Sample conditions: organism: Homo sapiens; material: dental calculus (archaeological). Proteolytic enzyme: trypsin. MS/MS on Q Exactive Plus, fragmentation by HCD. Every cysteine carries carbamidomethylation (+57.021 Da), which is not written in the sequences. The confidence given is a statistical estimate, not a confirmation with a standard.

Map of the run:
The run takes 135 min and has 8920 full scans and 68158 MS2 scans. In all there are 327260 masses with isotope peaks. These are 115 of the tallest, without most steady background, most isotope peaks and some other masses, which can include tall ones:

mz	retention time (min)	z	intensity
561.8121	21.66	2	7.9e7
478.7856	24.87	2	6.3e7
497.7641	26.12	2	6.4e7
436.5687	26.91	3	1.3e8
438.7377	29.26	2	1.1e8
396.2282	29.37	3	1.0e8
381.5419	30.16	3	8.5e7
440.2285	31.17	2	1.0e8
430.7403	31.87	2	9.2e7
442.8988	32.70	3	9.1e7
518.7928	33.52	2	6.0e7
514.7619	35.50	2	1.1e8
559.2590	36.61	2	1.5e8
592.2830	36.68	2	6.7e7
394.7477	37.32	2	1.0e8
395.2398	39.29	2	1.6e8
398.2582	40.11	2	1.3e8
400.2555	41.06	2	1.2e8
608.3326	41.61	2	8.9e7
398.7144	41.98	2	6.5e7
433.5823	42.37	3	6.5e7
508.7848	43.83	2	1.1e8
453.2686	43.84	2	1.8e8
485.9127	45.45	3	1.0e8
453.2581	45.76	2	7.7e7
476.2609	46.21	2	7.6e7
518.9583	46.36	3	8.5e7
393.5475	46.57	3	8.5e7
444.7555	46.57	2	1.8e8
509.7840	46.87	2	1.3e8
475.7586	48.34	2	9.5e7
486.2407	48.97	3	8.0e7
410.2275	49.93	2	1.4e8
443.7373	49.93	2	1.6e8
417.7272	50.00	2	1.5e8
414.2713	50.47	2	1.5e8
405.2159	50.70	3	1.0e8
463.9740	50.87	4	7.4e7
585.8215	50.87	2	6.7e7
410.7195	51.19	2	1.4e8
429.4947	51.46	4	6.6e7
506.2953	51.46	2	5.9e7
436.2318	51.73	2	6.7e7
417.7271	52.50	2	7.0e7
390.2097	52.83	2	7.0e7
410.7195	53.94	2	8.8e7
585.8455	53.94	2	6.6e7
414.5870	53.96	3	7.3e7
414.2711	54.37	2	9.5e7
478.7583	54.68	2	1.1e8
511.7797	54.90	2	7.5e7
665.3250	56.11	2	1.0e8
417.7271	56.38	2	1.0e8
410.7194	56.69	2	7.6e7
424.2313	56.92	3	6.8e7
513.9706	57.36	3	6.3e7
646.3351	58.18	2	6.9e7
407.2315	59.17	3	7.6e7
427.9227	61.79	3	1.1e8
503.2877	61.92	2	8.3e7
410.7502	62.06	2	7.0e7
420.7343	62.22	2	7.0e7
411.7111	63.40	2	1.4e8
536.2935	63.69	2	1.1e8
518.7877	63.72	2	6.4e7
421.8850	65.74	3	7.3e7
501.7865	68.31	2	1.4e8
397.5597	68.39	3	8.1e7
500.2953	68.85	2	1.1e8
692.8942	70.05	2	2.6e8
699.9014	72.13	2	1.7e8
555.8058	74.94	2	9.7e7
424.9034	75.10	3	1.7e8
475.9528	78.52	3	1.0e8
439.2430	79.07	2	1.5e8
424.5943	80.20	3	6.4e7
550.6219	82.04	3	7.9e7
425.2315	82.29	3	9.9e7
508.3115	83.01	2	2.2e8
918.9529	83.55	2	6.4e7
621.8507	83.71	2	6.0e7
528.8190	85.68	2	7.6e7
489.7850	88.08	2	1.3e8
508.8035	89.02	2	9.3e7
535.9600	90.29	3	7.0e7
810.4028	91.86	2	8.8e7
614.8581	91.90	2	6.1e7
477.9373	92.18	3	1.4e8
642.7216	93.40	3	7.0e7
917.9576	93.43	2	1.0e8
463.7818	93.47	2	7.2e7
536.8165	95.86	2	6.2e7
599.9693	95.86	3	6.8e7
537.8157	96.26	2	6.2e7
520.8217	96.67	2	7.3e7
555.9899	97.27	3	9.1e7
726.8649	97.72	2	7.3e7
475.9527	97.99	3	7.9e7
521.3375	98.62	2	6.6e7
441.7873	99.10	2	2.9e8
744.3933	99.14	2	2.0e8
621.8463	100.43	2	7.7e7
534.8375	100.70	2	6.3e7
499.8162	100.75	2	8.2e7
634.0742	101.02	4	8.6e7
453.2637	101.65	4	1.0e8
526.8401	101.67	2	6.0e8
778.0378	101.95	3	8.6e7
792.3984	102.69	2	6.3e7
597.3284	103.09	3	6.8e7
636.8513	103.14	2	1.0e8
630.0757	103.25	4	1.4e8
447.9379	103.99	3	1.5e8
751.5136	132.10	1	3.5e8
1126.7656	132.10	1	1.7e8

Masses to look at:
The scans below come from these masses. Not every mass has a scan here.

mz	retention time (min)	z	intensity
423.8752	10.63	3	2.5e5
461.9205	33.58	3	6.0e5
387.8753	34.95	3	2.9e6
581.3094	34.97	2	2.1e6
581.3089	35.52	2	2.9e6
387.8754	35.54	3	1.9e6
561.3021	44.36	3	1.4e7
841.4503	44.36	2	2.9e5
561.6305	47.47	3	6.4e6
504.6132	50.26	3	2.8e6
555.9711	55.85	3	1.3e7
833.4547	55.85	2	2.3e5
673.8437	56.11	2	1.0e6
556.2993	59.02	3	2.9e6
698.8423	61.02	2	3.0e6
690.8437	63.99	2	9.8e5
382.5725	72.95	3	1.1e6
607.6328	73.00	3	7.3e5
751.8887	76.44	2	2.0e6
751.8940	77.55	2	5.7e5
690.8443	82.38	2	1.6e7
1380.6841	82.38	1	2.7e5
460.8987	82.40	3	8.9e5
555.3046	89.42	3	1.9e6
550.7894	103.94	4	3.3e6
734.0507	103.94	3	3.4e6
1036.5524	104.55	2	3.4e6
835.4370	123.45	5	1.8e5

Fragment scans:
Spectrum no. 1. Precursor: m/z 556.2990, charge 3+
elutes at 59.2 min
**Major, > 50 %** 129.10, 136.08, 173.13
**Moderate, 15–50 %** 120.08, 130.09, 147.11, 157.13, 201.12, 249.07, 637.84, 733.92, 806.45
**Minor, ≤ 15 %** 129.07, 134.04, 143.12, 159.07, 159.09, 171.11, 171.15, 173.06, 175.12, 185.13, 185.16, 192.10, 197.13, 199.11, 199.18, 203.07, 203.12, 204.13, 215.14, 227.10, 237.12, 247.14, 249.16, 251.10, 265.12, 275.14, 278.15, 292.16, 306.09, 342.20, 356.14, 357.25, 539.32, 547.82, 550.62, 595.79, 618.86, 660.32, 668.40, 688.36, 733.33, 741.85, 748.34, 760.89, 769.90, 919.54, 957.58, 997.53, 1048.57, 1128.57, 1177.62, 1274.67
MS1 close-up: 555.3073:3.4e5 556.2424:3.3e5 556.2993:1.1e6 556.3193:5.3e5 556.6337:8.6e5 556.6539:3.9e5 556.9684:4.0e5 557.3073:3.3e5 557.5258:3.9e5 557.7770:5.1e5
Top candidate: KYTPQ(deam)EISARTLMK - 0.99
Matched peaks: y1 +K at 147.11 | y2 +M at 278.15 | y7 at 806.45 | y8 +I at 919.54 | y9 +E at 1048.57 | y10 +Q(deam) at 1177.62 | y11 +P at 1274.67 | y11²⁺ at 637.84 | y12²⁺ +T at 688.36 | y13²⁺ +Y at 769.90 | b2 +KY at 292.16 | b6 at 748.34 | b13²⁺ at 760.89 | y1-H2O at 129.10 | y1-NH3 at 130.09 | b2-NH3 at 275.14 | b4-NH3²⁺ at 237.12 | prec-NH3³⁺ at 550.62 | int. PQ(deam)E at 356.14 | immonium Y at 136.08

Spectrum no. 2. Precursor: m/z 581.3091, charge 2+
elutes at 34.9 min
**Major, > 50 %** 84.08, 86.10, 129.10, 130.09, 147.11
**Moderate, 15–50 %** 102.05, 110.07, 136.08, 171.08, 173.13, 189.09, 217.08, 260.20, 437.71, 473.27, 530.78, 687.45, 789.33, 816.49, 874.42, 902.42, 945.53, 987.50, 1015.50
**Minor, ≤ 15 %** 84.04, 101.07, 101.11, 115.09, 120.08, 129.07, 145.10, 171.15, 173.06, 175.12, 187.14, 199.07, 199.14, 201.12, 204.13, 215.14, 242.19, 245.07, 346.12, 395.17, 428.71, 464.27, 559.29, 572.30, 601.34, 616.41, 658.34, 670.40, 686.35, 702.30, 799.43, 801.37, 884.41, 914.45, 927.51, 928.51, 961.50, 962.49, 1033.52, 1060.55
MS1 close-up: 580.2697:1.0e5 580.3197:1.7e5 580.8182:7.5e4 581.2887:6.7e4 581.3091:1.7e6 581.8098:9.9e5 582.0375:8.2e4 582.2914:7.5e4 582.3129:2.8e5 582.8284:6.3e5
Top candidate: TDEEARSLLK - 0.99
Matched peaks: y1 +K at 147.11 | y2 +L at 260.20 | y5 +RSL at 616.41 | y6 +A at 687.45 | y7 +E at 816.49 | y8 +E at 945.53 | y8²⁺ at 473.27 | y9 +D at 1060.55 | y9²⁺ at 530.78 | b2 +TD at 217.08 | b3 +E at 346.12 | b6 +EAR at 702.30 | b7 +S at 789.33 | b7²⁺ at 395.17 | b8 +L at 902.42 | b9 +L at 1015.50 | y1-H2O at 129.10 | y1-NH3 at 130.09 | y2-H2O at 242.19 | y8-H2O at 927.51 | y8-NH3 at 928.51 | y8-H2O²⁺ at 464.27 | b2-H2O at 199.07 | b8-H2O at 884.41 | a2 at 189.09 | a8 at 874.42 | a9 at 987.50 | prec-H2O²⁺ at 572.30 | int. SL-CO at 173.13 | int. SL at 201.12 | int. DE at 245.07 | immonium E-H2O at 84.04 | immonium K-NH3 at 84.08 | immonium L/I at 86.10 | immonium K at 101.11 | immonium E at 102.05

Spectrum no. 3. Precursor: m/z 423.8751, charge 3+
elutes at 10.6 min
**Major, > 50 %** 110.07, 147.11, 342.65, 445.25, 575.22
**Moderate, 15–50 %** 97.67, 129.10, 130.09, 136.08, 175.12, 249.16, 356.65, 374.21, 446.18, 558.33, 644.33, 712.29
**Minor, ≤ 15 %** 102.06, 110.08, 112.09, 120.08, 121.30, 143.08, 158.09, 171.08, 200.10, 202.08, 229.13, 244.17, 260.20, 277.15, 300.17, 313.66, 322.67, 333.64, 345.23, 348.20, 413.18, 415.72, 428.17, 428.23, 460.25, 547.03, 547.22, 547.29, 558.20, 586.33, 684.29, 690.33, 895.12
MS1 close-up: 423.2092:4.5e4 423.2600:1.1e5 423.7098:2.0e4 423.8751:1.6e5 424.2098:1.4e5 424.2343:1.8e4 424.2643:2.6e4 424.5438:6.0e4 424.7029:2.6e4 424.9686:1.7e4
Top candidate: RCEEHLAGAAR - 0.95
Matched peaks: y1 +R at 175.12 | y4 +GAA at 374.21 | y5 +A at 445.25 | y6 +L at 558.33 | y7²⁺ +H at 348.20 | b3 +RCE at 446.18 | b4 +E at 575.22 | b5 +H at 712.29 | b5²⁺ at 356.65 | b6²⁺ +L at 413.18 | y1-NH3 at 158.09 | y2-NH3 at 229.13 | y3-NH3 at 300.17 | y5-NH3 at 428.23 | b3-H2O at 428.17 | b4-NH3 at 558.20 | a5 at 684.29 | int. AA at 143.08 | int. AGA at 200.10 | immonium E at 102.06 | immonium H at 110.07 | immonium R-NH3 at 112.09

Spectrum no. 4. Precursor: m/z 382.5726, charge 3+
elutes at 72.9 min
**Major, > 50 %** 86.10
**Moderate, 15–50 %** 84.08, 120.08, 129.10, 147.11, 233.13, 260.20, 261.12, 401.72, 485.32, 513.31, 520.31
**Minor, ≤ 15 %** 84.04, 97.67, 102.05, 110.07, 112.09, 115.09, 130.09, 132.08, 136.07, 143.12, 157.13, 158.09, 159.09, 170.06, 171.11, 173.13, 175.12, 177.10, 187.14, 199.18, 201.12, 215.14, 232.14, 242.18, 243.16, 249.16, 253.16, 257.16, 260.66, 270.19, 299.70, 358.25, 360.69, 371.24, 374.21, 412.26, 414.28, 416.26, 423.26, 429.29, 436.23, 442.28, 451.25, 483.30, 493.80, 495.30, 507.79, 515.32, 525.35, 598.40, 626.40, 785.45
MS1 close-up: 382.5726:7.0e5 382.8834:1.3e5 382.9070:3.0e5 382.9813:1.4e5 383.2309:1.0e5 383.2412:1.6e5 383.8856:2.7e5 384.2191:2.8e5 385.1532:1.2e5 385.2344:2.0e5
Top candidate: TIRAALPYLK - 0.99
Matched peaks: y1 +K at 147.11 | y2 +L at 260.20 | y3 +Y at 423.26 | y4 +P at 520.31 | y4²⁺ at 260.66 | b2 +TI at 215.14 | b3 +R at 371.24 | b4 +A at 442.28 | b5 +A at 513.31 | b5²⁺ at 257.16 | b6 +L at 626.40 | y1-H2O at 129.10 | y1-NH3 at 130.09 | y2-H2O at 242.18 | b5-H2O at 495.30 | a2 at 187.14 | a4 at 414.28 | a5 at 485.32 | a6 at 598.40 | int. PY-CO at 233.13 | int. PY at 261.12 | int. IR at 270.19 | int. LPY at 374.21 | int. IRAA at 412.26 | immonium K-NH3 at 84.08 | immonium L/I at 86.10 | immonium R-NH3 at 112.09 | immonium Y at 136.07

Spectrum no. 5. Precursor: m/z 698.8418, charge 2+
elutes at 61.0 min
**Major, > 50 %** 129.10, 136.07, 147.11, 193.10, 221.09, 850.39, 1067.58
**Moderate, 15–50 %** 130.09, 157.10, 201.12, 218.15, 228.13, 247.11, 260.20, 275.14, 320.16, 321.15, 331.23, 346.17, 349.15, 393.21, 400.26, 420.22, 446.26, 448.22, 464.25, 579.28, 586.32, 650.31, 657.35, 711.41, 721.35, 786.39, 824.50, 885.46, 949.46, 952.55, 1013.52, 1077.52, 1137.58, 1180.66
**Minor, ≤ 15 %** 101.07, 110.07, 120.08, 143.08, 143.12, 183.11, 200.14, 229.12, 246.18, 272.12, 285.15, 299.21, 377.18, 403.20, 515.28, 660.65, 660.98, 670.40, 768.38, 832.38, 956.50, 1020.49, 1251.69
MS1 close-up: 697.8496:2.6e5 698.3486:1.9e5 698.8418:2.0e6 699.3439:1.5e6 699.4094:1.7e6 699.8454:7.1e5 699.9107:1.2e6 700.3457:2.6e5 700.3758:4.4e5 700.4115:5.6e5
Top candidate: GYVGAVEAADAM(ox)VK - 0.99
Matched peaks: y1 +K at 147.11 | y2 +V at 246.18 | y3 +M(ox) at 393.21 | y4 +A at 464.25 | y5 +D at 579.28 | y6 +A at 650.31 | y7 +A at 721.35 | y8 +E at 850.39 | y9 +V at 949.46 | y10 +A at 1020.49 | y11 +G at 1077.52 | b2 +GY at 221.09 | b3 +V at 320.16 | b4 +G at 377.18 | b5 +A at 448.22 | y1-H2O at 129.10 | y1-NH3 at 130.09 | y4-CH4SO at 400.26 | y5-CH4SO at 515.28 | y6-CH4SO at 586.32 | y7-CH4SO at 657.35 | y8-CH4SO at 786.39 | y8-H2O at 832.38 | y9-CH4SO at 885.46 | y10-CH4SO at 956.50 | y11-CH4SO at 1013.52 | a2 at 193.10 | a5 at 420.22 | int. AA at 143.08 | int. VG at 157.10 | int. VE-CO at 201.12 | int. VGA at 228.13 | int. VE at 229.12 | int. EAA at 272.12 | immonium Y at 136.07

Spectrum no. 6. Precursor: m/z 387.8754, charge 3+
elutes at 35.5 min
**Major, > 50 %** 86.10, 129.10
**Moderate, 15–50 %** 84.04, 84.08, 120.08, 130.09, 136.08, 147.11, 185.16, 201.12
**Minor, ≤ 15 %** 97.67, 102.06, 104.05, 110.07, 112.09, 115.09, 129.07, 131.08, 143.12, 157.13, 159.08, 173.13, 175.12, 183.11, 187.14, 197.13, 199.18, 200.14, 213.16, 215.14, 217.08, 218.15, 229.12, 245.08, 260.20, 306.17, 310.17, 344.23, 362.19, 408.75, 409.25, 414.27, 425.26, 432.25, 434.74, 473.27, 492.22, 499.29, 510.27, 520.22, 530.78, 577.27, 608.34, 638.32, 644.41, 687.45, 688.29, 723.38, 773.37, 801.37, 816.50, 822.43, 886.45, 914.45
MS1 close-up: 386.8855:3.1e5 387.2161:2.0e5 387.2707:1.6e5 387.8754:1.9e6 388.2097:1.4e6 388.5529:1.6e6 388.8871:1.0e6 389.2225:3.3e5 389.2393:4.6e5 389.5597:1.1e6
The same neutral mass as scan 2, at another charge. Recurring here: that scan's b2, y1, y2, y6, y7, y8²⁺ and y9²⁺.
Top candidate: TDEEARSLLK - 0.99
Matched peaks: y1 +K at 147.11 | y2 +L at 260.20 | y3²⁺ +L at 187.14 | y6 +ARS at 687.45 | y6²⁺ at 344.23 | y7 +E at 816.50 | y7²⁺ at 408.75 | y8²⁺ +E at 473.27 | y9²⁺ +D at 530.78 | b2 +TD at 217.08 | y1-H2O at 129.10 | y1-NH3 at 130.09 | immonium E-H2O at 84.04 | immonium K-NH3 at 84.08 | immonium L/I at 86.10 | immonium E at 102.06 | immonium R-NH3 at 112.09

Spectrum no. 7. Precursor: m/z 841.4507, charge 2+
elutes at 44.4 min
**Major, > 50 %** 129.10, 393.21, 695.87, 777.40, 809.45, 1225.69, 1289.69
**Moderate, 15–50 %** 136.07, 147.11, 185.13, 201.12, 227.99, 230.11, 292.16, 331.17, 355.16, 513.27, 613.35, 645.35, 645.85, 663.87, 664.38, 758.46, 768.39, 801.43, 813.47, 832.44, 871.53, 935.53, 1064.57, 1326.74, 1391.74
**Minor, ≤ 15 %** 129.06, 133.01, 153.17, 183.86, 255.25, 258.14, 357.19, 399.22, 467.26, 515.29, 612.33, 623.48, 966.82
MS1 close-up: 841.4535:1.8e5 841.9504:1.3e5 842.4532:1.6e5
Against scan 1, the neutral mass is about 15.01 Da heavier. Recurring here: that scan's b2 and y1. Shifted by that mass, divided by the ion's charge: scan 1's b13²⁺ to 768.39, y11 to 1289.69, y11²⁺ to 645.35, y12²⁺ to 695.87, y13²⁺ to 777.40.
Top candidate: KYTPQEISARTLM(ox)K - 0.99
Matched peaks: y1 +K at 147.11 | y5 at 664.38 | y8 +ISA at 935.53 | y9 +E at 1064.57 | y11 +PQ at 1289.69 | y11²⁺ at 645.35 | y12²⁺ +T at 695.87 | y13²⁺ +Y at 777.40 | b2 +KY at 292.16 | b3 +T at 393.21 | b13²⁺ at 768.39 | y1-H2O at 129.10 | y8-CH4SO at 871.53 | y11-CH4SO at 1225.69 | y11-CH4SO²⁺ at 613.35 | y12-CH4SO at 1326.74 | y12-CH4SO²⁺ at 663.87 | prec-CH4SO²⁺ at 809.45 | prec-H2O²⁺ at 832.44 | int. PQE at 355.16 | immonium Y at 136.07 | y11²⁺ M+1 at 645.85

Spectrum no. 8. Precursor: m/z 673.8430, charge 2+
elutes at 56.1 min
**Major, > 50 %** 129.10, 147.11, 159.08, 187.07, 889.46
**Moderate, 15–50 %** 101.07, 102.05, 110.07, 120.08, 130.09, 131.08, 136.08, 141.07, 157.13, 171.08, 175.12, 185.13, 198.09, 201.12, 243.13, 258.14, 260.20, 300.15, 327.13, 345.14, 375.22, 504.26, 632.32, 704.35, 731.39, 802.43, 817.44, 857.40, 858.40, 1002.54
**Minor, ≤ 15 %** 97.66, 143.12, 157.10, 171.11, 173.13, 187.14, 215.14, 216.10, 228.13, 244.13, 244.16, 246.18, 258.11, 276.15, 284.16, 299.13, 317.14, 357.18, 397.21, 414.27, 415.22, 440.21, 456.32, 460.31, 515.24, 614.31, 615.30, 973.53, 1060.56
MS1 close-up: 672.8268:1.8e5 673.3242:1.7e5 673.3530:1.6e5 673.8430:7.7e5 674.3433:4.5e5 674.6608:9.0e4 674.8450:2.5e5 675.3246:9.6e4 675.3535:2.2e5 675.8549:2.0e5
Top candidate: GTGELSAVQEVEK - 0.99
Matched peaks: y1 +K at 147.11 | y2 +E at 276.15 | y3 +V at 375.22 | y4 +E at 504.26 | y5 +Q at 632.32 | y6 +V at 731.39 | y7 +A at 802.43 | y8 +S at 889.46 | y9 +L at 1002.54 | b2 +GT at 159.08 | b3 +G at 216.10 | b4 +E at 345.14 | y1-H2O at 129.10 | y1-NH3 at 130.09 | y2-H2O at 258.14 | y5-H2O at 614.31 | y5-NH3 at 615.30 | b2-H2O at 141.07 | b3-H2O at 198.09 | b4-H2O at 327.13 | b5-H2O at 440.21 | a2 at 131.08 | a4 at 317.14 | int. AV-CO at 143.12 | int. AV at 171.11 | int. LS-CO at 173.13 | int. GE at 187.07 | int. LS at 201.12 | int. EL-CO at 215.14 | int. VQ at 228.13 | int. EL at 243.13 | int. QE at 258.11 | int. GEL at 300.15 | int. VQE at 357.18 | immonium Q at 101.07 | immonium E at 102.05

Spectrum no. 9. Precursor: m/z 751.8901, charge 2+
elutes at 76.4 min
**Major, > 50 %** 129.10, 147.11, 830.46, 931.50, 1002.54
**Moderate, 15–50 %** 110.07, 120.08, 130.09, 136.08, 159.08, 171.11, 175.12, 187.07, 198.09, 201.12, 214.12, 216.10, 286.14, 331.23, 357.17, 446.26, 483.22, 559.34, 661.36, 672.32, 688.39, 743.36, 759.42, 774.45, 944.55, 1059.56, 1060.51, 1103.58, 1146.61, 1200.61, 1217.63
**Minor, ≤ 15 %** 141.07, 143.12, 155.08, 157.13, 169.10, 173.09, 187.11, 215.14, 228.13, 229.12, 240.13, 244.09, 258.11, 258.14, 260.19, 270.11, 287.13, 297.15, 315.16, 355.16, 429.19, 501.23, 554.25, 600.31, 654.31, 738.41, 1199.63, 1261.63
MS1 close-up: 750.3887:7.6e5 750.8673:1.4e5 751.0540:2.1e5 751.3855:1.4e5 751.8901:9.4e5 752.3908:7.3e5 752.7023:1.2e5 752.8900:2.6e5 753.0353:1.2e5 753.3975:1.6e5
Top candidate: IGAN(deam)SDGLLGQSTIR - 0.99
Matched peaks: y1 +R at 175.12 | y6 at 661.36 | y7 +L at 774.45 | y9 +GL at 944.55 | y10 +D at 1059.56 | y11 +S at 1146.61 | y12 +N(deam) at 1261.63 | b2 +IG at 171.11 | b4 +AN(deam) at 357.17 | a2 at 143.12 | prec-NH3²⁺ at 743.36

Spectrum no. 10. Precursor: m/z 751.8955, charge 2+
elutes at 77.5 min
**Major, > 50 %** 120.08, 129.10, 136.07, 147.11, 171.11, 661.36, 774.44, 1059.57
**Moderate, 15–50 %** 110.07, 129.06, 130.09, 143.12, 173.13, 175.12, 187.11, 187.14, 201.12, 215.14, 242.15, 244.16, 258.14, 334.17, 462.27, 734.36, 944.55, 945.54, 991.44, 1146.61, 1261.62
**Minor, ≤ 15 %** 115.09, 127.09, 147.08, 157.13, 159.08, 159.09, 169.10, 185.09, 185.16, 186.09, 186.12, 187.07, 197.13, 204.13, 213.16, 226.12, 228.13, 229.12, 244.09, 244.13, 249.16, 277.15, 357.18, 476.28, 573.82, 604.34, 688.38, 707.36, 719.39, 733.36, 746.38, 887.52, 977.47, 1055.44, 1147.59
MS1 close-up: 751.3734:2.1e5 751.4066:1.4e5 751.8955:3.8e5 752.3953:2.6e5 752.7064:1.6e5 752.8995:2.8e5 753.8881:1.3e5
Same precursor as scan 9. Shared peaks include that scan's b4, y1, y6, y7, y9, y10, y11 and y12.
Top candidate: IGAN(deam)SDGLLGQSTIR - 0.99
Matched peaks: y1 +R at 175.12 | y4 +STI at 476.28 | y5 +Q at 604.34 | y6 +G at 661.36 | y7 +L at 774.44 | y8 +L at 887.52 | y9 +G at 944.55 | y10 +D at 1059.57 | y11 +S at 1146.61 | y11²⁺ at 573.82 | y12 +N(deam) at 1261.62 | b2 +IG at 171.11 | b3 +A at 242.15 | b4 +N(deam) at 357.18 | a2 at 143.12 | int. GAN(deam) at 244.09

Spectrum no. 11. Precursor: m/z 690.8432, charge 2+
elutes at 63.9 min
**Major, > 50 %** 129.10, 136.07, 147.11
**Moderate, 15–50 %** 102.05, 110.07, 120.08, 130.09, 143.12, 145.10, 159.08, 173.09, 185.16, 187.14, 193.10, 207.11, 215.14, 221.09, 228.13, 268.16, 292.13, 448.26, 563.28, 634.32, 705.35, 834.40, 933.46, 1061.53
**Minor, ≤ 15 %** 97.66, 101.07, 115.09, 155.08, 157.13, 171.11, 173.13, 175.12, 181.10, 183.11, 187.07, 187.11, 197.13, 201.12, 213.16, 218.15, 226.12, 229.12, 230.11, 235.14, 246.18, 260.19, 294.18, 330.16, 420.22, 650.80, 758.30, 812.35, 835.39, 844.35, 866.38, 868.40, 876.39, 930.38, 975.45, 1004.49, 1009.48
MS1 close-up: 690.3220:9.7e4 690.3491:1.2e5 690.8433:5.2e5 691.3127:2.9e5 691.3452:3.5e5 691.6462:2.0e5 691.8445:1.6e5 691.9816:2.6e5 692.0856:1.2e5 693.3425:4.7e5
Compared with scan 5, the neutral mass is about 16.00 Da lighter. Shared peaks include scan 5's b2, y1 and y2. Shifted by that mass: scan 5's y4 to 448.26, y5 to 563.28, y6 to 634.32, y7 to 705.35, y8 to 834.40.
Top candidate: GYVGAVEAADAMVK - 0.99
Matched peaks: y1 +K at 147.11 | y2 +V at 246.18 | y4 +AM at 448.26 | y5 +D at 563.28 | y6 +A at 634.32 | y7 +A at 705.35 | y8 +E at 834.40 | y9 +V at 933.46 | y10 +A at 1004.49 | y11 +G at 1061.53 | b2 +GY at 221.09 | y1-H2O at 129.10 | y1-NH3 at 130.09 | a2 at 193.10 | int. VGA at 228.13 | immonium E at 102.05 | immonium Y at 136.07

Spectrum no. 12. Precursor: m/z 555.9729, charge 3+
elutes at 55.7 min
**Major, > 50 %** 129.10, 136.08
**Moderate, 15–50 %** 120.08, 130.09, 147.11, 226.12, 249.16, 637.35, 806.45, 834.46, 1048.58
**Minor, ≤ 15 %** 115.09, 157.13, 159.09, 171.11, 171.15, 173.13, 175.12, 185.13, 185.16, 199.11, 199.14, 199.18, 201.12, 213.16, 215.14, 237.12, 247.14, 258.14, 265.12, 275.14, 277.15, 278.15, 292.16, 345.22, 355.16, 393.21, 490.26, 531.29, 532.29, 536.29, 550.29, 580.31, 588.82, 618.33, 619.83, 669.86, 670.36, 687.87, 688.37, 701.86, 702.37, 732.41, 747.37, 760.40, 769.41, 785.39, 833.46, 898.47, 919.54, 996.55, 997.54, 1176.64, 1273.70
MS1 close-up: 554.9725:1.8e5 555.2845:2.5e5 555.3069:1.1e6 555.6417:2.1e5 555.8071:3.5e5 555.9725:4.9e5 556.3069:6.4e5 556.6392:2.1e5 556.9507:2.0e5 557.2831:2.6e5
Relative to scan 1, this peptide measures about 0.98 Da lighter. The peaks in common include that scan's b2, y1, y2, y7, y8 and y9. Moved by the same mass, divided by the ion's charge: scan 1's b6 to 747.37, b13²⁺ to 760.40, y10 to 1176.64, y11 to 1273.70, y11²⁺ to 637.35.
Top candidate: KYTPQEISARTLMK - 0.99
Matched peaks: y1 +K at 147.11 | y2 +M at 278.15 | y7 at 806.45 | y8 +I at 919.54 | y9 +E at 1048.58 | y10 +Q at 1176.64 | y10²⁺ at 588.82 | y11 +P at 1273.70 | y11²⁺ at 637.35 | y12²⁺ +T at 687.87 | y13²⁺ +Y at 769.41 | b2 +KY at 292.16 | b3 +T at 393.21 | b4 +P at 490.26 | b5 +Q at 618.33 | b6 +E at 747.37 | b13²⁺ at 760.40 | y1-H2O at 129.10 | y1-NH3 at 130.09 | y10-NH3²⁺ at 580.31 | b2-NH3 at 275.14 | b4-NH3²⁺ at 237.12 | prec-NH3³⁺ at 550.29 | prec²⁺ at 833.46 | int. TP-CO at 171.11 | int. IS-CO at 173.13 | int. TP at 199.11 | int. IS at 201.12 | int. TL at 215.14 | int. PQ at 226.12 | int. YT at 265.12 | int. PQE at 355.16 | immonium Y at 136.08 | y12²⁺ M+1 at 688.37

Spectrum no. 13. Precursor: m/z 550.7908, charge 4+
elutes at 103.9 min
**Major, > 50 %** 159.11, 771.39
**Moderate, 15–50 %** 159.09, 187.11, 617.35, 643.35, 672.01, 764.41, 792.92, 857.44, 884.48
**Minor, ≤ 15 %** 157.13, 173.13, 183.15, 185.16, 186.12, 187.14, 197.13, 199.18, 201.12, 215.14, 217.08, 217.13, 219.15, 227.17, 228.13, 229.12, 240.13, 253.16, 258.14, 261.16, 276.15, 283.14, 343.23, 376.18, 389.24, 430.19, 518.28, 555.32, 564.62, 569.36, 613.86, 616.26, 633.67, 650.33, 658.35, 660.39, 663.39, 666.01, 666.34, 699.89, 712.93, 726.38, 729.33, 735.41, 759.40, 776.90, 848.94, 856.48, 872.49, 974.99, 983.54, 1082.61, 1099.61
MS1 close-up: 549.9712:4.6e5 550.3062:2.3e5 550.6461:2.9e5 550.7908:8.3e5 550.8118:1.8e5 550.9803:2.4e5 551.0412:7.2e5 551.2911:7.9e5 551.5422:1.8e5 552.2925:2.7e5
Top candidate: SVN(deam)GKEDAIWNLLRQAQEK - 0.75; SVNGKEDAIWNLLRQAQEK at M+1 - 0.10
The 1 Da shift has two readings: isotope or deamidation.
Matched peaks for the leading candidate: y2 +EK at 276.15 | y6 at 759.40 | y7 +L at 872.49 | y9 +NL at 1099.61 | y10²⁺ +W at 643.35 | y11²⁺ +I at 699.89 | y12²⁺ +A at 735.41 | y13²⁺ +D at 792.92 | y14²⁺ +E at 857.44 | y16³⁺ +GK at 633.67 | y17³⁺ +N(deam) at 672.01 | b2 +SV at 187.11 | y2-H2O at 258.14 | y14-NH3²⁺ at 848.94 | a2 at 159.11 | int. GK at 186.12 | int. LL-CO at 199.18 | int. LL at 227.17 | int. NL at 228.13 | int. N(deam)GKE at 430.19 | immonium W at 159.09

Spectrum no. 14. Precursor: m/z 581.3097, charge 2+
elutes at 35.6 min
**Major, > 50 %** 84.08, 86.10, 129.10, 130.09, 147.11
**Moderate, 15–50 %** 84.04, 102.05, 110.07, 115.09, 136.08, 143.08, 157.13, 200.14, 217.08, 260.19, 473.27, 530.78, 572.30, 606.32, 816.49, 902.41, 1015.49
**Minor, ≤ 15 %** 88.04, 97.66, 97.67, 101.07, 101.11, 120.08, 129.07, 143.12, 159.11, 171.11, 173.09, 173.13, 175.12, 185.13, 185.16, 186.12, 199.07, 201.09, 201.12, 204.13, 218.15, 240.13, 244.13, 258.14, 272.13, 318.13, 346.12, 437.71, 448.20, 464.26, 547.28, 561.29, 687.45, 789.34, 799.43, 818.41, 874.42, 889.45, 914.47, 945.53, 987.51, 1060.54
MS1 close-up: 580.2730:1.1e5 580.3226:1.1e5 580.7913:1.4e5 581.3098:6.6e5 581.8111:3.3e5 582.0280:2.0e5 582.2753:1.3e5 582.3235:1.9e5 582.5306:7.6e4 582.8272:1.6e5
Same neutral mass as scan 6, in a different charge state and at about the same time. The peaks in common include scan 6's b2, y1, y2, y6, y7, y8²⁺ and y9²⁺.
Top candidate: TDEEARSLLK - 0.99
Matched peaks: y1 +K at 147.11 | y2 +L at 260.19 | y6 at 687.45 | y7 +E at 816.49 | y8 +E at 945.53 | y8²⁺ at 473.27 | y9²⁺ +D at 530.78 | b2 +TD at 217.08 | b3 +E at 346.12 | b7 at 789.34 | b8 +L at 902.41 | b9 +L at 1015.49 | y1-H2O at 129.10 | y1-NH3 at 130.09 | y8-H2O²⁺ at 464.26 | b2-H2O at 199.07 | a3 at 318.13 | a8 at 874.42 | a9 at 987.51 | prec-H2O²⁺ at 572.30 | immonium E-H2O at 84.04 | immonium K-NH3 at 84.08 | immonium L/I at 86.10 | immonium D at 88.04 | immonium K at 101.11 | immonium E at 102.05

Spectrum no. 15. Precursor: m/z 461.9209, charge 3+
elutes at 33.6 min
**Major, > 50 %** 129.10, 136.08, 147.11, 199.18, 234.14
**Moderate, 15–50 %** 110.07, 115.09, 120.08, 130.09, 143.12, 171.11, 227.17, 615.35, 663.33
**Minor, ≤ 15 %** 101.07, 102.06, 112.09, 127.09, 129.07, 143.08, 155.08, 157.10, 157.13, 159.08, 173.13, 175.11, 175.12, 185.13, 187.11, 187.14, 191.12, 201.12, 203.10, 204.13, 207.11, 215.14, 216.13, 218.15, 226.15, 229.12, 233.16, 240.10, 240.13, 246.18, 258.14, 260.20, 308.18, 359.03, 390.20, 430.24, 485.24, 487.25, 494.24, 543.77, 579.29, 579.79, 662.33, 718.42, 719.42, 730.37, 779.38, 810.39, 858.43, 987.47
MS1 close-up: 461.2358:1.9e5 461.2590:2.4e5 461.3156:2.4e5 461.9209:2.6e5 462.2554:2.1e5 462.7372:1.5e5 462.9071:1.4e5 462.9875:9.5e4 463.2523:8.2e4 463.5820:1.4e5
Top candidate: LIAVEQDPKGEGK - 0.99
Matched peaks: y1 +K at 147.11 | y2 +G at 204.13 | y4 +GE at 390.20 | y6 +PK at 615.35 | y6²⁺ at 308.18 | y7 +D at 730.37 | y8 +Q at 858.43 | y9 +E at 987.47 | y9²⁺ at 494.24 | y10²⁺ +V at 543.77 | y11²⁺ +A at 579.29 | b2 +LI at 227.17 | y1-H2O at 129.10 | y1-NH3 at 130.09 | y2-NH3 at 187.11 | y9-H2O²⁺ at 485.24 | a2 at 199.18 | immonium Q at 101.07 | immonium E at 102.06 | y11²⁺ M+1 at 579.79

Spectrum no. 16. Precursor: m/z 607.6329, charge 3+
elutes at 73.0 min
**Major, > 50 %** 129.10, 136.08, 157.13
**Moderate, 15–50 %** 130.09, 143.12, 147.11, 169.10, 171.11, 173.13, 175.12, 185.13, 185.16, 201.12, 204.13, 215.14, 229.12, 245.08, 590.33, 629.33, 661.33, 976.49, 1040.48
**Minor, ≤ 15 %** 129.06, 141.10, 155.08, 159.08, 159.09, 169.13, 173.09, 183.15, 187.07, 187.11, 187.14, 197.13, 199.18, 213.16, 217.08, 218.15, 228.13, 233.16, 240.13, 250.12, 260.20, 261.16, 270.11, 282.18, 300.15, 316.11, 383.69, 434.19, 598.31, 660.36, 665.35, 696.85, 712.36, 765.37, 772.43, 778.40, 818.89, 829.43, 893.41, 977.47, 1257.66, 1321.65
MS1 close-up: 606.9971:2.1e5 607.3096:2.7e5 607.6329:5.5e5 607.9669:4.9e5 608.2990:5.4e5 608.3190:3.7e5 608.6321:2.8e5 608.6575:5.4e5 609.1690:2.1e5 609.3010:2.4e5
Top candidate: ALDEAPAIFQEM(ox)REGK - 0.99
Matched peaks: y1 +K at 147.11 | y2 +G at 204.13 | y7 at 893.41 | y8 +F at 1040.48 | y11 +PAI at 1321.65 | y11²⁺ at 661.33 | y12²⁺ +A at 696.85 | y14²⁺ +DE at 818.89 | b2 +AL at 185.13 | b3 +D at 300.15 | y1-H2O at 129.10 | y1-NH3 at 130.09 | y2-NH3 at 187.11 | y8-CH4SO at 976.49 | y11-CH4SO at 1257.66 | y11-CH4SO²⁺ at 629.33 | a2 at 157.13 | int. APA at 240.13 | int. PAI at 282.18 | int. DEA at 316.11

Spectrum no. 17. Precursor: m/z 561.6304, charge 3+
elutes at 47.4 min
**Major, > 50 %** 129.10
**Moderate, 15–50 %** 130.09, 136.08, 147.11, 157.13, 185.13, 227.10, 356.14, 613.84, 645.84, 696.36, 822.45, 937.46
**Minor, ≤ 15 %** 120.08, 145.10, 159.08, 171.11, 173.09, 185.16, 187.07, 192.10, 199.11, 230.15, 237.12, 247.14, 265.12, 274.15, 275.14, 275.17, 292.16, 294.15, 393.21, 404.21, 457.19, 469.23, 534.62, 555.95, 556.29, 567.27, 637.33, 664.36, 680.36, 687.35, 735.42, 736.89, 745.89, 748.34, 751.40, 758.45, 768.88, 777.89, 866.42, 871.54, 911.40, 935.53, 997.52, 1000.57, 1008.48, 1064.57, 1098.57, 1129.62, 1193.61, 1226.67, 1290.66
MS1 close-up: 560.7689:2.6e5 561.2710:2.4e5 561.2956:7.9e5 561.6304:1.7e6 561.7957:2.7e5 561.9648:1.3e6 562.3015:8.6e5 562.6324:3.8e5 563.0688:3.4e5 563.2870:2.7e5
Compared with scan 7, the neutral mass is about 0.98 Da heavier. Recurring here: scan 7's b2, b3, y1, y8 and y9. Moved by the same mass, divided by the ion's charge: that scan's b13²⁺ to 768.88, y11 to 1290.66, y11²⁺ to 645.84, y12²⁺ to 696.36, y13²⁺ to 777.89.
Top candidate: KYTPQ(deam)EISARTLM(ox)K - 0.98
Matched peaks: y1 +K at 147.11 | y2 +M(ox) at 294.15 | y7 at 822.45 | y8 +I at 935.53 | y9 +E at 1064.57 | y10 +Q(deam) at 1193.61 | y11 +P at 1290.66 | y11²⁺ at 645.84 | y12²⁺ +T at 696.36 | y13²⁺ +Y at 777.89 | b2 +KY at 292.16 | b3 +T at 393.21 | b6 +PQ(deam)E at 748.34 | b13²⁺ at 768.88 | y1-H2O at 129.10 | y1-NH3 at 130.09 | y2-CH4SO at 230.15 | y7-CH4SO at 758.45 | y9-CH4SO at 1000.57 | y10-CH4SO at 1129.62 | y11-CH4SO at 1226.67 | y11-CH4SO²⁺ at 613.84 | y12-CH4SO²⁺ at 664.36 | y12-H2O²⁺ at 687.35 | y13-CH4SO²⁺ at 745.89 | b2-H2O at 274.15 | b2-NH3 at 275.14 | b4-NH3²⁺ at 237.12 | prec-NH3³⁺ at 555.95 | int. PQ(deam)E at 356.14 | int. TPQ(deam)E at 457.19 | int. PQ(deam)EI at 469.23 | immonium Y at 136.08 | prec-NH3³⁺ M+1 at 556.29

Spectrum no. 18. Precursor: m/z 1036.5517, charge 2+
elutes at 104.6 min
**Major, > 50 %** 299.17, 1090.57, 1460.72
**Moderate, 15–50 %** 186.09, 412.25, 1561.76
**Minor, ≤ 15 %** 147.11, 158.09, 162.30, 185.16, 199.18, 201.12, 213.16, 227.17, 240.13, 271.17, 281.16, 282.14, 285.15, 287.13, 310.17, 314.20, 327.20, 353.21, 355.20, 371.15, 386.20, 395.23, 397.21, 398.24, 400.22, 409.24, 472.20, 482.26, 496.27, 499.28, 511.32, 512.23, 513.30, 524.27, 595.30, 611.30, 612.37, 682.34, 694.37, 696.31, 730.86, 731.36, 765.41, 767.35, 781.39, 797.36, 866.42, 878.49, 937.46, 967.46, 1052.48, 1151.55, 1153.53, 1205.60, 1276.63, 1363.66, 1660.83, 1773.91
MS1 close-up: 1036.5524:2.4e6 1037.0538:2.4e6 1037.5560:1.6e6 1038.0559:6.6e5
Top candidate: NAIIVTPSADPDLAVADVYK - 0.99
Matched peaks: y1 +K at 147.11 | y2 +Y at 310.17 | y3 +V at 409.24 | y4 +D at 524.27 | y5 +A at 595.30 | y6 +V at 694.37 | y7 +A at 765.41 | y8 +L at 878.49 | y10 +PD at 1090.57 | y11 +D at 1205.60 | y12 +A at 1276.63 | y13 +S at 1363.66 | y13²⁺ at 682.34 | y14 +P at 1460.72 | y14²⁺ at 730.86 | y15 +T at 1561.76 | y16 +V at 1660.83 | y17 +I at 1773.91 | b2 +NA at 186.09 | b3 +I at 299.17 | b4 +I at 412.25 | b5 +V at 511.32 | b6 +T at 612.37 | b3-H2O at 281.16 | b3-NH3 at 282.14 | b4-NH3 at 395.23 | a2 at 158.09 | a3 at 271.17 | int. IV-CO at 185.16 | int. II-CO at 199.18 | int. VT at 201.12 | int. IV at 213.16 | int. II at 227.17 | int. IVT at 314.20 | int. PSAD at 371.15 | int. PDLA at 397.21 | int. PDLAV at 496.27 | y14²⁺ M+1 at 731.36

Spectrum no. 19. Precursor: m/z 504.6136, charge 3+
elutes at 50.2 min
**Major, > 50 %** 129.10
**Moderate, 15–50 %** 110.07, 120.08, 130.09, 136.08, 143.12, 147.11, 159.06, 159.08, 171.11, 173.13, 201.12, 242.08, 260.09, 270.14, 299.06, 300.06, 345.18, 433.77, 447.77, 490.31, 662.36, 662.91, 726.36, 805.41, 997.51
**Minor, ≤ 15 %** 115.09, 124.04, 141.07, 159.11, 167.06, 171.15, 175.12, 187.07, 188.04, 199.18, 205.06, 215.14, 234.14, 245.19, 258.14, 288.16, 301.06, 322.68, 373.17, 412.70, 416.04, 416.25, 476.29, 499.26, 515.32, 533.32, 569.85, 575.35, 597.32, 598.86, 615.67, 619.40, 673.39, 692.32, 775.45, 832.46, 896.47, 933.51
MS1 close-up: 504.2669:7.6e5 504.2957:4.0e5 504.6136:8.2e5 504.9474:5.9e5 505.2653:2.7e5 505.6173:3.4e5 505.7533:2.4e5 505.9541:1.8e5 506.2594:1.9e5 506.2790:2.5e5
Top candidate: unidentified

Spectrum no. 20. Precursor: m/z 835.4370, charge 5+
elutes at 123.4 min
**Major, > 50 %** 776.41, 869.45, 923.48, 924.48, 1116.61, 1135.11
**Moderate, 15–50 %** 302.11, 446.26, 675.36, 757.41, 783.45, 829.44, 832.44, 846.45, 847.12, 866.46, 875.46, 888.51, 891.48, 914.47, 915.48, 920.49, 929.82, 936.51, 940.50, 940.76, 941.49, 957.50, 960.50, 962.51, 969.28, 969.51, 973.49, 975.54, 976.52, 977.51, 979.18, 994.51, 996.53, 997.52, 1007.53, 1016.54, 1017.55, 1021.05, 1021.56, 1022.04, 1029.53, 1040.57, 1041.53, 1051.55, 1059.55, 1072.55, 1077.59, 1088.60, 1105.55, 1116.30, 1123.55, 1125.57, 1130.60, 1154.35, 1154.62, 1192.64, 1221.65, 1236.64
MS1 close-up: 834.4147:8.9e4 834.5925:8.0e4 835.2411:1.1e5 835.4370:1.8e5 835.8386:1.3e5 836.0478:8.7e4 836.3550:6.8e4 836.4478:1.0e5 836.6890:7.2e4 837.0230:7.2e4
Top candidate: IARNTNLLLLEESHLSHVIDPGGGSYFIEAFTTQLADK at M+3 - 0.90
Matched peaks: y4 at 446.26 | y6 +TQ at 675.36 | y7 +T at 776.41 | y8 +F at 923.48 | y9 +A at 994.51 | y10 +E at 1123.55 | y11 +I at 1236.64 | b7 at 783.45 | b18²⁺ at 1021.05 | b19²⁺ +I at 1077.59 | b20²⁺ +D at 1135.11 | b24³⁺ at 846.45 | b25³⁺ +S at 875.46 | b26³⁺ +Y at 929.82 | b28³⁺ +FI at 1016.54 | b29³⁺ +E at 1059.55 | y10-H2O at 1105.55 | b17-H2O²⁺ at 962.51 | y8 M+1 at 924.48 | b18²⁺ M+1 at 1021.56

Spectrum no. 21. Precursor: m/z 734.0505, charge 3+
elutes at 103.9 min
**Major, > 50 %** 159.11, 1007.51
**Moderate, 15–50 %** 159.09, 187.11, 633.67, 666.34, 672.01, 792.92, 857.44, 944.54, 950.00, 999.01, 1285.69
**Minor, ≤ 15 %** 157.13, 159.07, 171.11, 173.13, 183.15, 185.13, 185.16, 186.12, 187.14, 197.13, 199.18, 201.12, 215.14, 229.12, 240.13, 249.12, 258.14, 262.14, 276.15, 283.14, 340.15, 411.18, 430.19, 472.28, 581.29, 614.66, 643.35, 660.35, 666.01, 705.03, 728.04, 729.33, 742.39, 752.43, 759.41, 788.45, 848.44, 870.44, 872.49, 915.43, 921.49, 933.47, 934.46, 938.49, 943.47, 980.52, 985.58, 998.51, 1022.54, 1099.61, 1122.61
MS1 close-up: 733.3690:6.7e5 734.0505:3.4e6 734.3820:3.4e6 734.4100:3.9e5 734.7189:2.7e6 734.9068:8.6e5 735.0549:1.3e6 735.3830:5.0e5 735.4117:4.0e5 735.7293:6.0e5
Top candidate: SVN(deam)GKEDAIWNLLRQAQEK - 0.99
Matched peaks: y2 +EK at 276.15 | y6 at 759.41 | y7 +L at 872.49 | y8 +L at 985.58 | y9 +N at 1099.61 | y10 +W at 1285.69 | y10²⁺ at 643.35 | y13²⁺ +DAI at 792.92 | y14²⁺ +E at 857.44 | y15²⁺ +K at 921.49 | y16²⁺ +G at 950.00 | y16³⁺ at 633.67 | y17²⁺ +N(deam) at 1007.51 | y17³⁺ at 672.01 | y18³⁺ +V at 705.03 | b2 +SV at 187.11 | b9 at 915.43 | y2-H2O at 258.14 | y6-NH3 at 742.39 | y14-H2O²⁺ at 848.44 | y17-H2O²⁺ at 998.51 | y17-NH3²⁺ at 999.01 | a2 at 159.11 | prec-H2O³⁺ at 728.04 | int. AI-CO at 157.13 | int. AI at 185.13 | int. GK at 186.12 | int. N(deam)GKE at 430.19 | immonium W at 159.09

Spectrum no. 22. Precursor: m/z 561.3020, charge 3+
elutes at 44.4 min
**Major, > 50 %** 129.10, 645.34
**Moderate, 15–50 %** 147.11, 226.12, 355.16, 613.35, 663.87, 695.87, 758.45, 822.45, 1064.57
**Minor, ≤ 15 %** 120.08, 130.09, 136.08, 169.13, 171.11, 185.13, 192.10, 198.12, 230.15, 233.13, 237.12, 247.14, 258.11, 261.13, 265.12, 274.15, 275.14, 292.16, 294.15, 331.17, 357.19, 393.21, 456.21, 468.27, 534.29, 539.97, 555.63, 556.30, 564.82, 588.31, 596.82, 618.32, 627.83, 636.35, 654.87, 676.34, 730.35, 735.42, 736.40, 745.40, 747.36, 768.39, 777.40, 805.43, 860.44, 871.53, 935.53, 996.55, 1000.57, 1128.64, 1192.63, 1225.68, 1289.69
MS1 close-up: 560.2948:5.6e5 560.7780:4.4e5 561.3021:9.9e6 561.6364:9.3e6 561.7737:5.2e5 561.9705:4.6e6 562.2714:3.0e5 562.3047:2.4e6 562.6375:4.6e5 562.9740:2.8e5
Same neutral mass as scan 7, at another charge and at about the same time. The peaks in common include that scan's b13²⁺, y1, y8, y9, y11, y11²⁺, y12²⁺ and y13²⁺.
Top candidate: KYTPQEISARTLM(ox)K - 0.99
Matched peaks: y1 +K at 147.11 | y2 +M(ox) at 294.15 | y6 at 735.42 | y7 +S at 822.45 | y8 +I at 935.53 | y8²⁺ at 468.27 | y9 +E at 1064.57 | y10 +Q at 1192.63 | y10²⁺ at 596.82 | y11 +P at 1289.69 | y11²⁺ at 645.34 | y12²⁺ +T at 695.87 | y13²⁺ +Y at 777.40 | b2 +KY at 292.16 | b3 +T at 393.21 | b5 +PQ at 618.32 | b6 +E at 747.36 | b7 +I at 860.44 | b13²⁺ at 768.39 | y1-H2O at 129.10 | y1-NH3 at 130.09 | y2-CH4SO at 230.15 | y7-CH4SO at 758.45 | y7-NH3 at 805.43 | y8-CH4SO at 871.53 | y9-CH4SO at 1000.57 | y10-CH4SO²⁺ at 564.82 | y10-NH3²⁺ at 588.31 | y11-CH4SO at 1225.68 | y11-CH4SO²⁺ at 613.35 | y11-H2O²⁺ at 636.35 | y12-CH4SO²⁺ at 663.87 | y13-CH4SO²⁺ at 745.40 | b2-H2O at 274.15 | b2-NH3 at 275.14 | b4-NH3²⁺ at 237.12 | b6-NH3 at 730.35 | prec-CH4SO³⁺ at 539.97 | prec-NH3³⁺ at 555.63 | int. PQ-CO at 198.12 | int. PQ at 226.12 | int. LM(ox)-CO at 233.13 | int. QE at 258.11 | int. LM(ox) at 261.13 | int. YT at 265.12 | int. PQE at 355.16 | int. TPQE at 456.21 | immonium Y at 136.08

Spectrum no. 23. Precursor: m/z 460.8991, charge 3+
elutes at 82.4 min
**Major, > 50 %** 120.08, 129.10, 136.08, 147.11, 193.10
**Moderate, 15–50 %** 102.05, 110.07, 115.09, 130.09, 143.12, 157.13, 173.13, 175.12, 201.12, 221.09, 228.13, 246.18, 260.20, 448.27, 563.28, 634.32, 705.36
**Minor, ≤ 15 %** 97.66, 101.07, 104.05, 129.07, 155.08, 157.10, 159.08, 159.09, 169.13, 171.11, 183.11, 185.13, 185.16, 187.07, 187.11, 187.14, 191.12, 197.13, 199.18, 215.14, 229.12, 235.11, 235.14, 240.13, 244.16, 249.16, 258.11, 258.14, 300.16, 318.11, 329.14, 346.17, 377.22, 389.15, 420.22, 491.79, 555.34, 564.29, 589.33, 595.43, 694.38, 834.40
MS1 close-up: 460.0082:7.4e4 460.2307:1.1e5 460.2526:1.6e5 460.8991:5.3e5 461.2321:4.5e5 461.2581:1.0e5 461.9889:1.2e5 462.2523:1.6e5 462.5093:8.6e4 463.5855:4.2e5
Same neutral mass as scan 11, at another charge, but 18 min later. Shared peaks include scan 11's b2, y1, y2, y5, y6, y7 and y8.
Top candidate: GYVGAVEAADAMVK - 0.99
Matched peaks: y1 +K at 147.11 | y2 +V at 246.18 | y3 +M at 377.22 | y5 +DA at 563.28 | y6 +A at 634.32 | y7 +A at 705.36 | y8 +E at 834.40 | b2 +GY at 221.09 | y1-H2O at 129.10 | y1-NH3 at 130.09 | a2 at 193.10 | int. VGA at 228.13 | int. AAD at 258.11 | int. AVE at 300.16 | int. DAM at 318.11 | int. AADA at 329.14 | int. ADAM at 389.15 | immonium E at 102.05 | immonium M at 104.05 | immonium Y at 136.08

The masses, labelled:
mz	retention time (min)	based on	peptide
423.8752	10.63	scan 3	RCEEHLAGAAR
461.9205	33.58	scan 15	LIAVEQDPKGEGK
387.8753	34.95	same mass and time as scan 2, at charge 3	TDEEARSLLK
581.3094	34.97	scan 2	TDEEARSLLK
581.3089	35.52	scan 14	TDEEARSLLK
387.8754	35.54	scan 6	TDEEARSLLK
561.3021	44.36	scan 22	KYTPQEISARTLM(ox)K
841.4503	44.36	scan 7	KYTPQEISARTLM(ox)K
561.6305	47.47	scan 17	KYTPQ(deam)EISARTLM(ox)K
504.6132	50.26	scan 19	no label
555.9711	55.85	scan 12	KYTPQEISARTLMK
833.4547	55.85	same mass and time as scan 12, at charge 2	KYTPQEISARTLMK
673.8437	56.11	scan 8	GTGELSAVQEVEK
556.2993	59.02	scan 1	KYTPQ(deam)EISARTLMK
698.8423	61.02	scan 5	GYVGAVEAADAM(ox)VK
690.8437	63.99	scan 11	GYVGAVEAADAMVK
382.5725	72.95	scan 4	TIRAALPYLK
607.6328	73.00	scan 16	ALDEAPAIFQEM(ox)REGK
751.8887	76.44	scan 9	IGAN(deam)SDGLLGQSTIR
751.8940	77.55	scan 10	IGAN(deam)SDGLLGQSTIR
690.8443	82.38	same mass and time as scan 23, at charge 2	GYVGAVEAADAMVK
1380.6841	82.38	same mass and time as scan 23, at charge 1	GYVGAVEAADAMVK
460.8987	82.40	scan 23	GYVGAVEAADAMVK
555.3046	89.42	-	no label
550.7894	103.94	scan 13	SVN(deam)GKEDAIWNLLRQAQEK (uncertain)
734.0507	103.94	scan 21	SVN(deam)GKEDAIWNLLRQAQEK
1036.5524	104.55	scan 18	NAIIVTPSADPDLAVADVYK
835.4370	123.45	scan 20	IARNTNLLLLEESHLSHVIDPGGGSYFIEAFTTQLADK at M+3